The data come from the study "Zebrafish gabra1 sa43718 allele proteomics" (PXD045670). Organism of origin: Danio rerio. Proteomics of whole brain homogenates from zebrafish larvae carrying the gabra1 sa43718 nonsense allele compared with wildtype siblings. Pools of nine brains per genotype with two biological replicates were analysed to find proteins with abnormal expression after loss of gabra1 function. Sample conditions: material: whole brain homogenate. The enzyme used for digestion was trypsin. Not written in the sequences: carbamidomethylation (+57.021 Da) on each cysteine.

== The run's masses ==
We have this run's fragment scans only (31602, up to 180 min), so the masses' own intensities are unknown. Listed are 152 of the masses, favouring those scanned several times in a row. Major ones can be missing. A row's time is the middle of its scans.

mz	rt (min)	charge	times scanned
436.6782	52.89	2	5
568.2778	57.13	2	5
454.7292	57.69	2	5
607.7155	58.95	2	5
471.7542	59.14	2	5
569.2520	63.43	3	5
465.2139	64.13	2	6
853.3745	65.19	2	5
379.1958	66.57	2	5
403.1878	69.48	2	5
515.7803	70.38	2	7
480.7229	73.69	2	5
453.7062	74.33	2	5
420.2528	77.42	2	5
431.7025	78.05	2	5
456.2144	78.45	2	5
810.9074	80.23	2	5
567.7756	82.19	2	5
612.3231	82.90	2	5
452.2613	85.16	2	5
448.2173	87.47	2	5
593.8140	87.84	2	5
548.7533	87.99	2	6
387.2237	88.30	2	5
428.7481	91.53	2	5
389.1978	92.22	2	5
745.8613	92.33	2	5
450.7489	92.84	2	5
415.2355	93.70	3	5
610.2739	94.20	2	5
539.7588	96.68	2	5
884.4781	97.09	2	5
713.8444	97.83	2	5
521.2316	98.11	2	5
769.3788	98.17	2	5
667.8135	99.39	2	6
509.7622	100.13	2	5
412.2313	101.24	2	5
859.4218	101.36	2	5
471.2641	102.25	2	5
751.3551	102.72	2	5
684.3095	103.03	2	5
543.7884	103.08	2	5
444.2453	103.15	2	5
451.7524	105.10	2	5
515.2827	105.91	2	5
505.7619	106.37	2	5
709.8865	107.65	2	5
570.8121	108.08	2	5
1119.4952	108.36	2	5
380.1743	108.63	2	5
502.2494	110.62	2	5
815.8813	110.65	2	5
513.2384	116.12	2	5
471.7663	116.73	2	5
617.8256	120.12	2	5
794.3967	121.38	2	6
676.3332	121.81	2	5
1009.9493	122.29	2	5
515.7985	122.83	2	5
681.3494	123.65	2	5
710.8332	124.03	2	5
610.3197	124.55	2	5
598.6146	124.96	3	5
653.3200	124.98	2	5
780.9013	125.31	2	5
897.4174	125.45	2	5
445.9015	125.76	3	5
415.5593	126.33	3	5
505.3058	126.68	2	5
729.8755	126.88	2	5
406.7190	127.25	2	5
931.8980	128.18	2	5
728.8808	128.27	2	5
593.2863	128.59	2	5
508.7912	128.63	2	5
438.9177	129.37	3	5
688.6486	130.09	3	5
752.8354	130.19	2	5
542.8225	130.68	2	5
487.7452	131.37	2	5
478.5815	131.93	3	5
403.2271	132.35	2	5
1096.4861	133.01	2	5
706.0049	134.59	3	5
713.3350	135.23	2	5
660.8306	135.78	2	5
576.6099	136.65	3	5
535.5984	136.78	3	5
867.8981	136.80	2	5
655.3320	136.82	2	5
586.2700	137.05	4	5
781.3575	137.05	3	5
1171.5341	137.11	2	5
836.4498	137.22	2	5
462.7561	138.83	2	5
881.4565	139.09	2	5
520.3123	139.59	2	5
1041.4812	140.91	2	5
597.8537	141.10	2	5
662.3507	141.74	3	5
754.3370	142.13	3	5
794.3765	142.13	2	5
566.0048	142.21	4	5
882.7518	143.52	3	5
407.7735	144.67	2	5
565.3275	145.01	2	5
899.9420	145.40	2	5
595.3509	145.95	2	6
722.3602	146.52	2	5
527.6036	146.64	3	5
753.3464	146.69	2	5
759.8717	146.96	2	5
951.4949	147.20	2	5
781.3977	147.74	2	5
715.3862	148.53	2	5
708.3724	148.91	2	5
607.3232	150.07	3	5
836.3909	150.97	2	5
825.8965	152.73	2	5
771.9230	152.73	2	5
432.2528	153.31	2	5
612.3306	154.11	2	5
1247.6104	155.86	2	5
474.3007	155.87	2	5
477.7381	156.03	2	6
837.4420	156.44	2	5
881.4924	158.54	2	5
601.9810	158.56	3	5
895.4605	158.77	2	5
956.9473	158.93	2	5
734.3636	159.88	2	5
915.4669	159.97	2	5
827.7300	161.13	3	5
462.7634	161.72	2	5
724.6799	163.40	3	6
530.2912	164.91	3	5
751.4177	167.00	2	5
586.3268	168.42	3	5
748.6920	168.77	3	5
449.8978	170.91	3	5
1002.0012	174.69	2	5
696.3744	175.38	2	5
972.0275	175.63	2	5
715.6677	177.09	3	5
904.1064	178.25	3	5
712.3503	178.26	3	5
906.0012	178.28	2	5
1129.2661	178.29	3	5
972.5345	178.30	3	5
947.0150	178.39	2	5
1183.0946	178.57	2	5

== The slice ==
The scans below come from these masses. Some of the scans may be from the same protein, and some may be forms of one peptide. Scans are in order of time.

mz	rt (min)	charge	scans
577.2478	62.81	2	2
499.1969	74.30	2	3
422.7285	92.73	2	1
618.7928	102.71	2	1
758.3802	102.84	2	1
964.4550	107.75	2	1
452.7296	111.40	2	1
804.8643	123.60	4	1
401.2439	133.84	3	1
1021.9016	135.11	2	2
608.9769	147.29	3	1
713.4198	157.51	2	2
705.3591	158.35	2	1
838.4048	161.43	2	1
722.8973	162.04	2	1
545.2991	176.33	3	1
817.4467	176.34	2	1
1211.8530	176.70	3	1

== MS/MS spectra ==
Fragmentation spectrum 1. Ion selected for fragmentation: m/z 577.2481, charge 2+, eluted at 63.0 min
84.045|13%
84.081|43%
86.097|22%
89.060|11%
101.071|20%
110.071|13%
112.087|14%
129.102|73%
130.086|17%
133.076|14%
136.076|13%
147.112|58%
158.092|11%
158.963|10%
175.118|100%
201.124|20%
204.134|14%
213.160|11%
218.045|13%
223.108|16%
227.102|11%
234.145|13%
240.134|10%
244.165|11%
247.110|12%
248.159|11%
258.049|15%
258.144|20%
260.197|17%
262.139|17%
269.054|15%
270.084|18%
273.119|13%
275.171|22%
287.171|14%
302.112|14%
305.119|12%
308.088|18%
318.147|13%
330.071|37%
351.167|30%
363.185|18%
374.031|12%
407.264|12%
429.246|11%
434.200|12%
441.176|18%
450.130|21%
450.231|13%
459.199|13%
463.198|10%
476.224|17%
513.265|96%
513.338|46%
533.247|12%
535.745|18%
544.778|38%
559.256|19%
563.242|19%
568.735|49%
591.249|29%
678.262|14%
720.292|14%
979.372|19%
Peak identities: 175.118 (y1) | 434.200 (y4) | 563.242 (y5) | 678.262 (y6) | 476.224 (b4) | 591.249 (b5) | 720.292 (b6) | 979.372 (b9) | 158.092 (y1-NH3) | 273.119 (y2-NH3) | 459.199 (b4-NH3) | 568.735 (p-NH3++) | 84.045 (imm(E-H2O)) | 112.087 (imm(R-NH3))
Peptide call: RFGDDEGSDR
Estimated confidence: high
From: TAF15 RNA polymerase II, TATA box-binding protein (TBP)-associated factor (taf15, A1A5X7)

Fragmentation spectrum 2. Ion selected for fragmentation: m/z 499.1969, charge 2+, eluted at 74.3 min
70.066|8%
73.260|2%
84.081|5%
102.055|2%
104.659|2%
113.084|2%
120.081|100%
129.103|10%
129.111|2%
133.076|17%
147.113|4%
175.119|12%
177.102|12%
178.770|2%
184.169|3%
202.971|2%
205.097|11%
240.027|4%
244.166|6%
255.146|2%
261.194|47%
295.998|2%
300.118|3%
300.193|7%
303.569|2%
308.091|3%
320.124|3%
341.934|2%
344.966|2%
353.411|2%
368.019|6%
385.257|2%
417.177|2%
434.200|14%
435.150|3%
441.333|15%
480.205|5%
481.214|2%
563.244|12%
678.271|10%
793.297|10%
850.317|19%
Against scan 1, this peptide measures about 156.10 Da lighter. Recurring here: that scan's y1, y4, y5 and y6. Moved by the same mass: scan 1's b4 to 320.124 (b3 here), b5 to 435.150 (b4 here).
Peak identities: 175.119 (y1) | 434.200 (y4) | 563.244 (y5) | 678.271 (y6) | 793.297 (y7) | 850.317 (y8) | 205.097 (b2) | 320.124 (b3) | 435.150 (b4) | 417.177 (y4-NH3) | 177.102 (a2) | 102.055 (imm(E)) | 120.081 (imm(F))
Peptide call: FGDDEGSDR
Estimated confidence: very high
From: TAF15 RNA polymerase II, TATA box-binding protein (TBP)-associated factor (taf15, A1A5X7)

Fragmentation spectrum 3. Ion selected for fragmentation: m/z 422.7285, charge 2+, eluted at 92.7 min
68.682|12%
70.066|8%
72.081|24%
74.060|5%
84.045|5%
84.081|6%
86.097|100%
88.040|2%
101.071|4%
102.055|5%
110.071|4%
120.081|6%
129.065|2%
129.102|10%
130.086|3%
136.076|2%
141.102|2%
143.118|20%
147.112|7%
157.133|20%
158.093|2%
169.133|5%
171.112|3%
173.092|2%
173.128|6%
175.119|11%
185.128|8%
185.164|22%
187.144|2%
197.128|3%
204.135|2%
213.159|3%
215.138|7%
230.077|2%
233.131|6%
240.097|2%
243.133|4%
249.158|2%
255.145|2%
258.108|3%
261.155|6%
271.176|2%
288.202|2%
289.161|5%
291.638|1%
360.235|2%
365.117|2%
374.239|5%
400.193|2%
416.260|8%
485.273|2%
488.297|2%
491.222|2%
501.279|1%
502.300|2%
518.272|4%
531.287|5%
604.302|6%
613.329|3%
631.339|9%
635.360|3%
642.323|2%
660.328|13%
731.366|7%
Peak identities: 175.119 (y1) | 288.202 (y2) | 416.260 (y3) | 531.287 (y4) | 660.328 (y5) | 731.366 (y6) | 185.128 (b2) | 158.093 (y1-NH3) | 271.176 (y2-NH3) | 642.323 (y5-H2O) | 157.133 (a2) | 84.045 (imm(E-H2O)) | 86.097 (imm(L/I)) | 88.040 (imm(D)) | 101.071 (imm(Q)) | 102.055 (imm(E))
Peptide call: LAEDQLR
Estimated confidence: very high
From: Arginine and glutamate-rich protein 1-A (arglu1a, Q6P5L7) (or a close relative)

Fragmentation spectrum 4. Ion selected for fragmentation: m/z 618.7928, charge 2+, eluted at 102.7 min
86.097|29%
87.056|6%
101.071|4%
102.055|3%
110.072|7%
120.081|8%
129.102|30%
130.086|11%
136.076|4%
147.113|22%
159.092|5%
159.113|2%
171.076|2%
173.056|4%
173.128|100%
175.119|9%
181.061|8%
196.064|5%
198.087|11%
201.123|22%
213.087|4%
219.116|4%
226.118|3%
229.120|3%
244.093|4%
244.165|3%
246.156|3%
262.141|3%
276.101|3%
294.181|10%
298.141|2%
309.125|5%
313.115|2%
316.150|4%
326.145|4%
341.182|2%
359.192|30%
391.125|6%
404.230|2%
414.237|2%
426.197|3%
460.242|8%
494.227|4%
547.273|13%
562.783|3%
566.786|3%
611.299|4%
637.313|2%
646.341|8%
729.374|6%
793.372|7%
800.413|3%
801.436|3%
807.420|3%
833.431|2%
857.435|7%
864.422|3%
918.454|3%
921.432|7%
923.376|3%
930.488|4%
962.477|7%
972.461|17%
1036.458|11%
Peak identities: 147.113 (y1) | 262.141 (y2) | 359.192 (y3) | 460.242 (y4) | 547.273 (y5) | 646.341 (y6) | 793.372 (y7) | 864.422 (y8) | 921.432 (y9) | 1036.458 (y10) | 201.123 (b2) | 316.150 (b3) | 129.102 (y1-H2O) | 130.086 (y1-NH3) | 341.182 (y3-H2O) | 729.374 (y7-CH4SO) | 800.413 (y8-CH4SO) | 857.435 (y9-CH4SO) | 972.461 (y10-CH4SO) | 298.141 (b3-H2O) | 426.197 (b5-H2O) | 173.128 (a2) | 173.056 (DG internal) | 213.087 (PD internal) | 229.120 (LD internal) | 244.093 (DGA internal) | 276.101 (GAM(+15.99) internal) | 391.125 (DGAM(+15.99) internal) | 86.097 (imm(L/I))
Peptide call: SLDGAM(+15.99)VSTPDK
Estimated confidence: very high
From: Protein 4.1 (epb41a, A0AC58I125)

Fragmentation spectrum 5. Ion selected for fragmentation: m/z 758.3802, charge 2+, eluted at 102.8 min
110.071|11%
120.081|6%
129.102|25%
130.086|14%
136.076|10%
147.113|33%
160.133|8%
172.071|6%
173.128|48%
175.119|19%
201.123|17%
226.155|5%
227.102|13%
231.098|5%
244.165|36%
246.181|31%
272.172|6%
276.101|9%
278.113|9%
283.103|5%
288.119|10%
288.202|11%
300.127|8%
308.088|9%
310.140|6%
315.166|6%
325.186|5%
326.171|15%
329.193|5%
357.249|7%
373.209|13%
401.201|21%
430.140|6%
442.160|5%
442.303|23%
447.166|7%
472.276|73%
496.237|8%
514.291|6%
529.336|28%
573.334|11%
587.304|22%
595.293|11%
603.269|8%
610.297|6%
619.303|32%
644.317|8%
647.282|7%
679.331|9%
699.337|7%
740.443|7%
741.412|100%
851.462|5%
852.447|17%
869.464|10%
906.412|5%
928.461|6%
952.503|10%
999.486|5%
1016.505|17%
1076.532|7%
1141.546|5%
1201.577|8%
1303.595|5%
Peak identities: 147.113 (y1) | 246.181 (y2) | 442.303 (y4) | 529.336 (y5) | 741.412 (y7) | 869.464 (y8) | 1016.505 (y9) | 1201.577 (y11) | 201.123 (b2) | 315.166 (b3) | 647.282 (b6) | 129.102 (y1-H2O) | 130.086 (y1-NH3) | 851.462 (y8-H2O) | 852.447 (y8-NH3) | 952.503 (y9-CH4SO) | 999.486 (y9-NH3) | 173.128 (a2) | 172.071 (NG internal) | 276.101 (QM(+15.99) internal) | 447.166 (NGQM(+15.99) internal) | 496.237 (PDSPV internal)
Peptide call: SINGQM(+15.99)QPDSPVVK
Estimated confidence: very high
From: Protein 4.1 (epb41a, A0AC58I125)

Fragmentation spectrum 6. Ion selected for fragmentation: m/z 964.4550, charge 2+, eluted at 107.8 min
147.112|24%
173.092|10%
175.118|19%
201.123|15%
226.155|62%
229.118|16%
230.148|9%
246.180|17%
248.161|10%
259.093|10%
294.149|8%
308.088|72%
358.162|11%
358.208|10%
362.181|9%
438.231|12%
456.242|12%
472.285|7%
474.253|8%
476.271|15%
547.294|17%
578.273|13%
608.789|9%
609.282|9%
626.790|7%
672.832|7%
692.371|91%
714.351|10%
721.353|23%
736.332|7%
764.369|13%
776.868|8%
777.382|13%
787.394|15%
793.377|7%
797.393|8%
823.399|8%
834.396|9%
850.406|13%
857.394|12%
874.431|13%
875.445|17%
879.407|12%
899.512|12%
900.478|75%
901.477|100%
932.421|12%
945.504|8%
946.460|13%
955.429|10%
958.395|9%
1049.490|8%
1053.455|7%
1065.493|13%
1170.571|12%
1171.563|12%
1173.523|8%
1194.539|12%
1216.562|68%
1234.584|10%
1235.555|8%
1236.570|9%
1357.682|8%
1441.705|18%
Peak identities: 147.112 (y1) | 246.180 (y2) | 476.271 (y4) | 875.445 (y9) | 438.231 (y9++) | 1216.562 (y12) | 608.789 (y12++) | 672.832 (y13++) | 1441.705 (y14) | 721.353 (y14++) | 850.406 (y16++) | 229.118 (b2) | 358.162 (b3) | 1053.455 (b9) | 626.790 (b12++) | 787.394 (y8-NH3) | 776.868 (y15-H2O++) | 777.382 (y15-NH3++) | 1235.555 (b12-NH3) | 201.123 (a2)
Peptide call: VEEEPKPEDAGAAETEVK
Estimated confidence: high
From: Protein 4.1 (epb41a, A0AC58I125)

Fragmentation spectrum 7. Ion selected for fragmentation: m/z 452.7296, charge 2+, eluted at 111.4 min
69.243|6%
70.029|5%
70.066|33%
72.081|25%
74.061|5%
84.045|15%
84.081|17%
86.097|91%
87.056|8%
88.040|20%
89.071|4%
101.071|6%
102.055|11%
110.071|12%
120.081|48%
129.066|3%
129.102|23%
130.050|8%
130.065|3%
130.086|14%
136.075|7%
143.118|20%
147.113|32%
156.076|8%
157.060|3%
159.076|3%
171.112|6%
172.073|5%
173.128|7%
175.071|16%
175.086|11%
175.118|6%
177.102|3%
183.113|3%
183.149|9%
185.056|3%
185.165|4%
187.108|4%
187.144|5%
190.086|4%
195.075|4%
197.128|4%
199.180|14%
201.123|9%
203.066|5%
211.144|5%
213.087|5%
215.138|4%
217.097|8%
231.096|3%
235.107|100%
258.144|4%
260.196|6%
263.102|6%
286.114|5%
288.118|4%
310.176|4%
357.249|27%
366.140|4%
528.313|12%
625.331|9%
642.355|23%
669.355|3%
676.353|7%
Peak identities: 147.113 (y1) | 260.196 (y2) | 357.249 (y3) | 528.313 (y5) | 642.355 (y6) | 263.102 (b2) | 129.102 (y1-H2O) | 130.086 (y1-NH3) | 625.331 (y6-NH3) | 88.040 (a1) | 235.107 (a2) | 172.073 (NG internal) | 183.149 (PI-CO internal) | 211.144 (PI internal) | 286.114 (NGN internal) | 70.066 (imm(P)) | 84.081 (imm(K-NH3)) | 86.097 (imm(L/I)) | 87.056 (imm(N)) | 120.081 (imm(F))
Peptide call: DFNGNPIK
Estimated confidence: very high
From: a variant or close relative of TAF15 RNA polymerase II, TATA box-binding protein (TBP)-associated factor (taf15, A1A5X7)

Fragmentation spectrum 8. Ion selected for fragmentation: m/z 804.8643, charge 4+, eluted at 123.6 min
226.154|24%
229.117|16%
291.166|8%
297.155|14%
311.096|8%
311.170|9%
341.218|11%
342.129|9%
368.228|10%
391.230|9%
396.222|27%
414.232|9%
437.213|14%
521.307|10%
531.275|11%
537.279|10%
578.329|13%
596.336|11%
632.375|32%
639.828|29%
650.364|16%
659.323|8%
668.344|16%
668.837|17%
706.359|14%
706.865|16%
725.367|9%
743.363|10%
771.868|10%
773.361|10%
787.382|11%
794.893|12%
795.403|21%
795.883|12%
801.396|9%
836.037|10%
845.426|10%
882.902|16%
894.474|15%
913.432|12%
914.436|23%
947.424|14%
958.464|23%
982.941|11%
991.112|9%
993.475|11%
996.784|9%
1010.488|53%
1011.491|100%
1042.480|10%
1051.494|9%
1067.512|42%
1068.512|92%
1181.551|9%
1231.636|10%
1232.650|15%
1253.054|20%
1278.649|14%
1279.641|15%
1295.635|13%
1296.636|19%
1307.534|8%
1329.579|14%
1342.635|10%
Peak identities: 1307.534 (y10) | 882.902 (y14++) | 947.424 (y15++) | 982.941 (y16++) | 1253.054 (y22++) | 996.784 (y26+++) | 229.117 (b2) | 773.361 (y6-H2O)
Peptide call: VEEEPKPEDAGAAETEVKEEEEEKEEEK
Estimated confidence: high
From: Protein 4.1 (epb41a, A0AC58I125)

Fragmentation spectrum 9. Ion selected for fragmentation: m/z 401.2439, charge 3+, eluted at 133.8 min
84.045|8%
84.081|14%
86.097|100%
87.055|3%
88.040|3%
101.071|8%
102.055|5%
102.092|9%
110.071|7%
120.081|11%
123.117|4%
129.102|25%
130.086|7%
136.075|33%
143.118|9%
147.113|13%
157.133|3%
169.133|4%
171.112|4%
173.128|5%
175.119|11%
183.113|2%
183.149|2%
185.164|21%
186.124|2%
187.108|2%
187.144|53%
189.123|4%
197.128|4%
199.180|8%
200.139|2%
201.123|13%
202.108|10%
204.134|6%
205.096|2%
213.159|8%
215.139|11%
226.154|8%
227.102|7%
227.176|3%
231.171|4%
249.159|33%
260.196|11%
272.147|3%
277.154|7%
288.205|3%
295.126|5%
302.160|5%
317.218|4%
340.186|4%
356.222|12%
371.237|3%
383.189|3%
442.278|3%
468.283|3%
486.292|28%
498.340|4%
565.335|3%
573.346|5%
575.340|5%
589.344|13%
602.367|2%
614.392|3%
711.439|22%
Peak identities: 147.113 (y1) | 260.196 (y2) | 486.292 (y4) | 614.392 (y5) | 711.439 (y6) | 356.222 (y6++) | 215.139 (b2) | 129.102 (y1-H2O) | 130.086 (y1-NH3) | 468.283 (y4-H2O) | 197.128 (b2-H2O) | 187.144 (a2) | 226.154 (PK internal) | 227.102 (PE internal) | 249.159 (LY-CO internal) | 277.154 (LY internal) | 340.186 (PEI internal) | 565.335 (PKPEI internal) | 84.045 (imm(E-H2O)) | 84.081 (imm(K-NH3)) | 86.097 (imm(L/I)) | 102.055 (imm(E)) | 136.075 (imm(Y))
Peptide call: TLYIPKPEIK
Estimated confidence: very high
From: Dolichyl-diphosphooligosaccharide--protein glycosyltransferase subunit 2 isoform X1 (rpn2, A0AC58GPH3)

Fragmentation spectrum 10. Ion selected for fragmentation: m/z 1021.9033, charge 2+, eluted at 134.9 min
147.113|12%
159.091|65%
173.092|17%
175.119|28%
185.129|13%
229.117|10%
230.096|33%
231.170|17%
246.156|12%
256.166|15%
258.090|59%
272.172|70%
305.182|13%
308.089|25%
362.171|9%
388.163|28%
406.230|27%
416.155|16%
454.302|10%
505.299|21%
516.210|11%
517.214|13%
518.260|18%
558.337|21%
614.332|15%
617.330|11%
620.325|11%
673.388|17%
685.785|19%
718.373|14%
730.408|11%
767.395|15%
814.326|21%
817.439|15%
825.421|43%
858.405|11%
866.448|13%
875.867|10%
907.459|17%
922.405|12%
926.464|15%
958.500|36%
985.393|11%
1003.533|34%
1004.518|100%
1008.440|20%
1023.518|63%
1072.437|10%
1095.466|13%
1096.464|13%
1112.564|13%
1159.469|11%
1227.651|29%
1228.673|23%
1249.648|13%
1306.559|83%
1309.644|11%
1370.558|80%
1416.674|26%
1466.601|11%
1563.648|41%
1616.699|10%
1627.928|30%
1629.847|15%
Peak identities: 175.119 (y1) | 246.156 (y2) | 985.393 (y8) | 1072.437 (y9) | 1159.469 (y10) | 1370.558 (y12) | 685.785 (y12++) | 814.326 (y14++) | 416.155 (b4) | 1008.440 (y9-CH4SO) | 1095.466 (y10-CH4SO) | 1306.559 (y12-CH4SO) | 1466.601 (y13-CH4SO) | 1563.648 (y14-CH4SO) | 388.163 (a4) | 159.091 (imm(W)) | 1096.464 (y10-CH4SO isotope)
Peptide call: GGDWPCPNSSCGNM(+15.99)NFAR
Estimated confidence: high
From: TAF15 RNA polymerase II, TATA box-binding protein (TBP)-associated factor (taf15, A1A5X7)

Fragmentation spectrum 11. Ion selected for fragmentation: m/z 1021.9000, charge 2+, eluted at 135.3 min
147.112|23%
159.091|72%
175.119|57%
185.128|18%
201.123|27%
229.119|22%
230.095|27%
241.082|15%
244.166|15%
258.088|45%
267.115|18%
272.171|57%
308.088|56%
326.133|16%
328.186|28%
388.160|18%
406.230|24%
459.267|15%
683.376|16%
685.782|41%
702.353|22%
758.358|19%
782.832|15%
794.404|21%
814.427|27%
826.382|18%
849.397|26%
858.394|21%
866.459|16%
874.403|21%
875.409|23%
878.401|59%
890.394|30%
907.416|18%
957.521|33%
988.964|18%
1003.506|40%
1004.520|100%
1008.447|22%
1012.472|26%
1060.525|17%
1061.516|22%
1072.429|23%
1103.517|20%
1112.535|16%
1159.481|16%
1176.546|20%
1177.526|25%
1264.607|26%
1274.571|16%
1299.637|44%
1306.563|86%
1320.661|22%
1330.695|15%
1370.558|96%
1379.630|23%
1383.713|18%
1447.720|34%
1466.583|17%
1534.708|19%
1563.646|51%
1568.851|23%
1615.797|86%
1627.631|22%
Same precursor as scan 10 and at about the same time. The peaks in common include that scan's y1, y9, y12 and y12++.
Peak identities: 175.119 (y1) | 1072.429 (y9) | 1370.558 (y12) | 685.782 (y12++) | 1627.631 (y14) | 1306.563 (y12-CH4SO) | 1466.583 (y13-CH4SO) | 1563.646 (y14-CH4SO) | 159.091 (imm(W))
Peptide call: GGDWPCPNSSCGNM(+15.99)NFAR
Estimated confidence: high
From: TAF15 RNA polymerase II, TATA box-binding protein (TBP)-associated factor (taf15, A1A5X7)

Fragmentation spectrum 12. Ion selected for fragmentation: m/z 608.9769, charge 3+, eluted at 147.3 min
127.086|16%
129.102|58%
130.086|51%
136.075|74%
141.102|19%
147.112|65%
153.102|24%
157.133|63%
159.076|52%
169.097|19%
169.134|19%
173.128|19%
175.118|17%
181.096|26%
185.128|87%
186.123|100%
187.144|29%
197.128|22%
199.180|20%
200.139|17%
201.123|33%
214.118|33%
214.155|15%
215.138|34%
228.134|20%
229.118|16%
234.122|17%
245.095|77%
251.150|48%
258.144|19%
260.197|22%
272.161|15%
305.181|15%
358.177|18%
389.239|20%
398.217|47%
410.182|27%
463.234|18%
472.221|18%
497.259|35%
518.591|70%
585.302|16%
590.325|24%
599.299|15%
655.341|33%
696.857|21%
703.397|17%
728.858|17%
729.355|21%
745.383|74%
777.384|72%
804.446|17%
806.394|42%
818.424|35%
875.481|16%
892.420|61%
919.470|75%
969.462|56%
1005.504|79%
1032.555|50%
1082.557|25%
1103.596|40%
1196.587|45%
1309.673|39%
Peak identities: 147.112 (y1) | 305.181 (y3) | 590.325 (y5) | 806.394 (y7) | 969.462 (y8) | 1196.587 (y10) | 1309.673 (y11) | 655.341 (y11++) | 728.858 (y12++) | 777.384 (y13++) | 518.591 (y13+++) | 159.076 (b2) | 272.161 (b3) | 129.102 (y1-H2O) | 130.086 (y1-NH3) | 186.123 (y2-H2O) | 696.857 (y12-CH4SO++) | 745.383 (y13-CH4SO++) | 358.177 (LPM(+15.99) internal) | 472.221 (PM(+15.99)IN internal) | 585.302 (PM(+15.99)INL internal) | 136.075 (imm(Y)) | 729.355 (y12++ isotope)
Peptide call: TGLPM(+15.99)INLYTDRETGK
Estimated confidence: very high
From: a variant or close relative of TAF15 RNA polymerase II, TATA box-binding protein (TBP)-associated factor (taf15, A1A5X7)

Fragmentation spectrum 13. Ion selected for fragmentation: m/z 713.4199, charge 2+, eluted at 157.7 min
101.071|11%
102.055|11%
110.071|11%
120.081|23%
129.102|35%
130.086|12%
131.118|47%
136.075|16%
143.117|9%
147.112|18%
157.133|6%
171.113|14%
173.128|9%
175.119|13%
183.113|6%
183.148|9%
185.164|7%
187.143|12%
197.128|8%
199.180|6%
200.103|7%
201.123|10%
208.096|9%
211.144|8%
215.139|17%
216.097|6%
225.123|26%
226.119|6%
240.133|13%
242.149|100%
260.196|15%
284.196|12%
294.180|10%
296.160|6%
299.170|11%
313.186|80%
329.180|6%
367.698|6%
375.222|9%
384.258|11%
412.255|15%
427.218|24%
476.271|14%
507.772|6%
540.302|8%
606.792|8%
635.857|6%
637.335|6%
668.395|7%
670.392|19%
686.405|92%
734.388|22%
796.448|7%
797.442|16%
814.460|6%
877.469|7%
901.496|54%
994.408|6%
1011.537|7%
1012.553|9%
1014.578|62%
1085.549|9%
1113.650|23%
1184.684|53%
Peak identities: 147.112 (y1) | 260.196 (y2) | 375.222 (y3) | 476.271 (y4) | 686.405 (y6) | 814.460 (y7) | 901.496 (y8) | 1014.578 (y9) | 1113.650 (y10) | 1184.684 (y11) | 242.149 (b2) | 313.186 (b3) | 412.255 (b4) | 129.102 (y1-H2O) | 130.086 (y1-NH3) | 668.395 (y6-H2O) | 796.448 (y7-H2O) | 797.442 (y7-NH3) | 225.123 (b2-NH3) | 296.160 (b3-NH3) | 384.258 (a4) | 143.117 (AV-CO internal) | 171.113 (AV internal) | 173.128 (LS-CO internal) | 183.113 (LS-H2O internal) | 183.148 (PL-CO internal) | 187.143 (LT-CO internal) | 197.128 (LT-H2O internal) | 200.103 (QA internal) | 201.123 (LS internal) | 211.144 (PL internal) | 215.139 (LT internal) | 216.097 (SQ internal) | 226.119 (QP internal) | 284.196 (AVL internal) | 299.170 (QAV internal) | 329.180 (LSQ internal) | 427.218 (PLTD internal) | 540.302 (PLTDL internal) | 101.071 (imm(Q))
Peptide call: LQAVLSQPLTDLK
Estimated confidence: very high
From: Dolichyl-diphosphooligosaccharide--protein glycosyltransferase subunit 2 isoform X1 (rpn2, A0AC58GPH3)

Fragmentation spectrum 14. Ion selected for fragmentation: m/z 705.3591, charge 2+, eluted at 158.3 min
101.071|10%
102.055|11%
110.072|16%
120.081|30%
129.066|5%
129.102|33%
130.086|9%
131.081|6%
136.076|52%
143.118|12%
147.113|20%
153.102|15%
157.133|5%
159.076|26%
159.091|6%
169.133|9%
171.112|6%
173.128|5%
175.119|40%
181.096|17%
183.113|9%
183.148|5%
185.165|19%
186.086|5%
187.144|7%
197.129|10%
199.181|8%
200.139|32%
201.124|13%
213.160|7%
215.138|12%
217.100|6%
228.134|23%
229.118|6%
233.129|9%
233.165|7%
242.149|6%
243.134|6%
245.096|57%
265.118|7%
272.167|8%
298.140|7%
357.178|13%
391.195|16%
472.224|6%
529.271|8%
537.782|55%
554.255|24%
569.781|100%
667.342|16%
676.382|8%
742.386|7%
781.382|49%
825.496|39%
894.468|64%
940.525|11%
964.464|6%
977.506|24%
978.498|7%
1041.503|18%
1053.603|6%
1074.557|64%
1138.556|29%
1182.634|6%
Against scan 12, this peptide measures about 415.21 Da lighter. Shared peaks include scan 12's b2. Shifted by that mass: scan 12's y5 to 175.119 (y1 here), y7 to 391.195 (y3 here), y8 to 554.255 (y4 here), y10 to 781.382 (y6 here), y11 to 894.468 (y7 here).
Peak identities: 175.119 (y1) | 391.195 (y3) | 554.255 (y4) | 667.342 (y5) | 781.382 (y6) | 894.468 (y7) | 1041.503 (y8) | 1138.556 (y9) | 569.781 (y9++) | 159.076 (b2) | 977.506 (y8-CH4SO) | 1074.557 (y9-CH4SO) | 537.782 (y9-CH4SO++) | 131.081 (a2) | 472.224 (PM(+15.99)IN internal) | 136.076 (imm(Y))
Peptide call: TGLPM(+15.99)INLYTDR
Estimated confidence: very high
From: a variant or close relative of TAF15 RNA polymerase II, TATA box-binding protein (TBP)-associated factor (taf15, A1A5X7)

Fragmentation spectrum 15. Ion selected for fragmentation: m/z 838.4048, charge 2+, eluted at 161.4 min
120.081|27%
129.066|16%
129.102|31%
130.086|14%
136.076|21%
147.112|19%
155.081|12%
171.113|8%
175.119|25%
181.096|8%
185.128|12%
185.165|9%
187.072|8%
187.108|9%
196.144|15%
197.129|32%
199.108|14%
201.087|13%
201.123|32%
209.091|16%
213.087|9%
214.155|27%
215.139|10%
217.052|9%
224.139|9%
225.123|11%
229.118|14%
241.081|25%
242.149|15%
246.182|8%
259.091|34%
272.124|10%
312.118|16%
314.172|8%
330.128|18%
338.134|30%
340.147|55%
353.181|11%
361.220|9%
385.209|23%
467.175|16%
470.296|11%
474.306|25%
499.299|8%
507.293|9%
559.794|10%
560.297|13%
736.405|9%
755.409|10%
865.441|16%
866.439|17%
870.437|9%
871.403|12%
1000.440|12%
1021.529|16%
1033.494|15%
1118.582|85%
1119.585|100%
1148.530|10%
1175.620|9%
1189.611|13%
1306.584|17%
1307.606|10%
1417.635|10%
Peak identities: 147.112 (y1) | 246.182 (y2) | 507.293 (y4) | 755.409 (y6) | 870.437 (y7) | 1033.494 (y8) | 1148.530 (y9) | 1306.584 (y11) | 242.149 (b2) | 129.102 (y1-H2O) | 130.086 (y1-NH3) | 1417.635 (y12-NH3) | 224.139 (b2-H2O) | 225.123 (b2-NH3) | 353.181 (b3-NH3) | 214.155 (a2) | 120.081 (imm(F)) | 136.076 (imm(Y))
Peptide call: QIQGTDYDFTFNVK
Estimated confidence: very high
From: Protein 4.1 (epb41a, A0AC58I125)

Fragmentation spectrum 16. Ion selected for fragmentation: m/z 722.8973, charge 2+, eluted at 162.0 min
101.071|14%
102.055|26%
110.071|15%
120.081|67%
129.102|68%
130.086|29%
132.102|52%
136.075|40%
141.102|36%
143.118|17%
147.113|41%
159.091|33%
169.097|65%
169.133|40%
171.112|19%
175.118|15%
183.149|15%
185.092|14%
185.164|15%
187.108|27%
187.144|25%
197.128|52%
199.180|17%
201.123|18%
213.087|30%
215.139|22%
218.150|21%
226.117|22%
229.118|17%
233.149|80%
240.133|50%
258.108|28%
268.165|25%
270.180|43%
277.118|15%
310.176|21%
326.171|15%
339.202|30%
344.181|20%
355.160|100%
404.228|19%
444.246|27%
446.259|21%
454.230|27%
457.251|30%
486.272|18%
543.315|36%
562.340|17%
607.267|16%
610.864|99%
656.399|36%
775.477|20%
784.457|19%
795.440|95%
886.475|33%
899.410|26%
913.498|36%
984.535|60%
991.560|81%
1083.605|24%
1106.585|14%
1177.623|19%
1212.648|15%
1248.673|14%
Peak identities: 147.113 (y1) | 310.176 (y2) | 795.440 (y6) | 991.560 (y8) | 1106.585 (y9) | 1177.623 (y10) | 197.128 (b2) | 268.165 (b3) | 339.202 (b4) | 454.230 (b5) | 129.102 (y1-H2O) | 130.086 (y1-NH3) | 169.133 (a2) | 240.133 (PAA internal) | 258.108 (AAD internal) | 355.160 (PAAD internal) | 486.272 (PQLF internal) | 101.071 (imm(Q)) | 120.081 (imm(F)) | 136.075 (imm(Y))
Peptide call: VPAADPVPQLFYK
Estimated confidence: very high
From: Small ribosomal subunit protein mS23 (mrps23, E9QDB6)

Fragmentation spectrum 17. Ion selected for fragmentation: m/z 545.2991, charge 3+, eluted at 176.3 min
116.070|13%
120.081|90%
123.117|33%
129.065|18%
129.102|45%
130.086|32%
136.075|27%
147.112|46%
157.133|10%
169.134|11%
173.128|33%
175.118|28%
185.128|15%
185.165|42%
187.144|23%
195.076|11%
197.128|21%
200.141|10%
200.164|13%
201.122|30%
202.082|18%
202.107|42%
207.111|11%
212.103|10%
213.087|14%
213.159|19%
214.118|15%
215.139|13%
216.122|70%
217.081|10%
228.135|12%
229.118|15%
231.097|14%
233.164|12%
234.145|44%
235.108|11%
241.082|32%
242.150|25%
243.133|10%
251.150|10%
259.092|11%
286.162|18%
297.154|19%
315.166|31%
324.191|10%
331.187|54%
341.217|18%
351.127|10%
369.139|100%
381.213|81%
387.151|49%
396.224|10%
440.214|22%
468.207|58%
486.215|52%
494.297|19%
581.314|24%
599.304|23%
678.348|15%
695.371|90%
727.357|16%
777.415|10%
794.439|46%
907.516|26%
Peak identities: 147.112 (y1) | 234.145 (y2) | 381.213 (y3) | 494.297 (y4) | 695.371 (y6) | 794.439 (y7) | 907.516 (y8) | 259.092 (b2) | 387.151 (b3) | 486.215 (b4) | 599.304 (b5) | 727.357 (b6) | 129.102 (y1-H2O) | 130.086 (y1-NH3) | 678.348 (y6-NH3) | 777.415 (y7-NH3) | 241.082 (b2-H2O) | 369.139 (b3-H2O) | 468.207 (b4-H2O) | 231.097 (a2) | 173.128 (SI-CO internal) | 185.165 (VI-CO internal) | 200.141 (QV-CO internal) | 201.122 (SI internal) | 202.082 (NS internal) | 207.111 (FS-CO internal) | 213.159 (VI internal) | 214.118 (VN internal) | 228.135 (QV internal) | 235.108 (FS internal) | 242.150 (IQ internal) | 297.154 (NSI-H2O internal) | 315.166 (NSI internal) | 341.217 (QVI internal) | 120.081 (imm(F))
Peptide call: EEQVIQLVNSIFSK
Estimated confidence: very high
From: Dolichyl-diphosphooligosaccharide--protein glycosyltransferase subunit 2 isoform X1 (rpn2, A0AC58GPH3)

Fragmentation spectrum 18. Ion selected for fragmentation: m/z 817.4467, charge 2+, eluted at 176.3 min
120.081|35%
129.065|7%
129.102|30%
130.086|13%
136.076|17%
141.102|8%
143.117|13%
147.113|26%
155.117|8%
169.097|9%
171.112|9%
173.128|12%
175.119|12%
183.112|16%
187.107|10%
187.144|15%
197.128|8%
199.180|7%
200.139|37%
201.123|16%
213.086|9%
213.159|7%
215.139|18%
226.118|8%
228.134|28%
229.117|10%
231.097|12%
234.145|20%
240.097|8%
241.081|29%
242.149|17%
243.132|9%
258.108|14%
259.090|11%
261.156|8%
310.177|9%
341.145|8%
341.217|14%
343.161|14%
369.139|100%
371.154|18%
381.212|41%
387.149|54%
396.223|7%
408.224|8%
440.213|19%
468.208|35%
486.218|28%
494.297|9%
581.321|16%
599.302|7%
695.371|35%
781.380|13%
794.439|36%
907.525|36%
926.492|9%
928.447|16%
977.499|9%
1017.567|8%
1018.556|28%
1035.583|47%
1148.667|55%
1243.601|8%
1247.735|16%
Same neutral mass as scan 17, in a different charge state and at about the same time. Recurring here: scan 17's b5, y1, y2, y3, y4, y6, y7 and y8.
Peak identities: 147.113 (y1) | 234.145 (y2) | 381.212 (y3) | 494.297 (y4) | 695.371 (y6) | 794.439 (y7) | 907.525 (y8) | 1035.583 (y9) | 1148.667 (y10) | 1247.735 (y11) | 259.090 (b2) | 387.149 (b3) | 486.218 (b4) | 599.302 (b5) | 129.102 (y1-H2O) | 130.086 (y1-NH3) | 1017.567 (y9-H2O) | 1018.556 (y9-NH3) | 241.081 (b2-H2O) | 369.139 (b3-H2O) | 468.208 (b4-H2O) | 231.097 (a2) | 173.128 (SI-CO internal) | 183.112 (SI-H2O internal) | 200.139 (QV-CO internal) | 201.123 (SI internal) | 213.159 (VI internal) | 228.134 (QV internal) | 240.097 (EQ-H2O internal) | 242.149 (IQ internal) | 258.108 (EQ internal) | 341.217 (QVI internal) | 120.081 (imm(F))
Peptide call: EEQVIQLVNSIFSK
Estimated confidence: very high
From: Dolichyl-diphosphooligosaccharide--protein glycosyltransferase subunit 2 isoform X1 (rpn2, A0AC58GPH3)

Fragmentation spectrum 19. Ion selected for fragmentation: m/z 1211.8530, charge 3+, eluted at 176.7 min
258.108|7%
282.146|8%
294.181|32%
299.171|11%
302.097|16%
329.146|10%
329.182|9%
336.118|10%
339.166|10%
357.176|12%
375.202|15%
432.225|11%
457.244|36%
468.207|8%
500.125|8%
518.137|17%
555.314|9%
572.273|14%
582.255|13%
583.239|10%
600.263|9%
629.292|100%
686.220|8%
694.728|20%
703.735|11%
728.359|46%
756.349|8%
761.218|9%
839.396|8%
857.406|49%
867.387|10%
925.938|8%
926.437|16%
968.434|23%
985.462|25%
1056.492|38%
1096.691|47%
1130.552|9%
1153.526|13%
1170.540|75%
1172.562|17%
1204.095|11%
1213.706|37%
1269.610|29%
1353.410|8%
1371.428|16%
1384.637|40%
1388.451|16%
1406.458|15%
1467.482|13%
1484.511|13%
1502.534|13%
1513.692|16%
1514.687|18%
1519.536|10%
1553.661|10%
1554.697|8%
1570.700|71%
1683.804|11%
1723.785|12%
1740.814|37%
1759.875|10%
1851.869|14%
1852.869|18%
Peak identities: 294.181 (y2) | 457.244 (y3) | 572.273 (y4) | 629.292 (y5) | 728.359 (y6) | 857.406 (y7) | 985.462 (y8) | 1056.492 (y9) | 1170.540 (y10) | 1269.610 (y11) | 1384.637 (y12) | 1513.692 (y13) | 1570.700 (y14) | 1683.804 (y15) | 1740.814 (y16) | 518.137 (b5) | 761.218 (b7) | 1406.458 (b13) | 1519.536 (b14) | 839.396 (y7-H2O) | 968.434 (y8-NH3) | 1153.526 (y10-NH3) | 1553.661 (y14-NH3) | 1723.785 (y16-NH3) | 925.938 (y17-H2O++) | 500.125 (b5-H2O) | 1388.451 (b13-H2O) | 258.108 (QE internal) | 299.171 (QGL internal) | 302.097 (GED internal) | 329.146 (DVN internal) | 329.182 (NTI internal) | 336.118 (GDY internal) | 339.166 (QEV-H2O internal) | 357.176 (QEV internal) | 375.202 (FVQ internal) | 432.225 (FVQG internal) | 926.437 (y17-H2O++ isotope) | 1514.687 (y13 isotope)
Peptide call: DDDGDQDNSDNNTIFVQGLGEDVNAQEVGDYFK
Estimated confidence: very high
From: TAF15 RNA polymerase II, TATA box-binding protein (TBP)-associated factor (taf15, A1A5X7)

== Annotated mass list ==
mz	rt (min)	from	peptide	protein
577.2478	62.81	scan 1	RFGDDEGSDR	taf15
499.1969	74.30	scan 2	FGDDEGSDR	taf15
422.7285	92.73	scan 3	LAEDQLR	arglu1a (or a close relative)
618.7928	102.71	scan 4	SLDGAM(+15.99)VSTPDK	epb41a
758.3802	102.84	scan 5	SINGQM(+15.99)QPDSPVVK	epb41a
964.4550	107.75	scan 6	VEEEPKPEDAGAAETEVK	epb41a
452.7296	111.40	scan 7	DFNGNPIK	a variant or close relative of taf15
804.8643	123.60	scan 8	VEEEPKPEDAGAAETEVKEEEEEKEEEK	epb41a
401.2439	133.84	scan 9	TLYIPKPEIK	rpn2
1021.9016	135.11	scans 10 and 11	GGDWPCPNSSCGNM(+15.99)NFAR	taf15
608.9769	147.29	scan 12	TGLPM(+15.99)INLYTDRETGK	a variant or close relative of taf15
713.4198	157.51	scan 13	LQAVLSQPLTDLK	rpn2
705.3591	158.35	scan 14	TGLPM(+15.99)INLYTDR	a variant or close relative of taf15
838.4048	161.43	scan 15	QIQGTDYDFTFNVK	epb41a
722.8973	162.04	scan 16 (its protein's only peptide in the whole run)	VPAADPVPQLFYK	mrps23 (rests on one peptide)
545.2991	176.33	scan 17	EEQVIQLVNSIFSK	rpn2
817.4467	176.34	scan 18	EEQVIQLVNSIFSK	rpn2
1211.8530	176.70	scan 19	DDDGDQDNSDNNTIFVQGLGEDVNAQEVGDYFK	taf15

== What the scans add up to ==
- Scans 1, 2, 7, 10, 11, 12, 14 and 19: 7 peptides of TAF15 RNA polymerase II, TATA box-binding protein (TBP)-associated factor (taf15, A1A5X7) or of its close relatives.
- Scans 4, 5, 6, 8 and 15: 5 peptides of Protein 4.1 (epb41a, A0AC58I125). These scans cover residues 267-294, 381-394, 650-661 and 843-856 of its 986 residues.
- Scans 9, 13, 17 and 18: 3 peptides of Dolichyl-diphosphooligosaccharide--protein glycosyltransferase subunit 2 isoform X1 (rpn2, A0AC58GPH3). These scans cover residues 35-47, 228-241 and 516-525 of its 642 residues.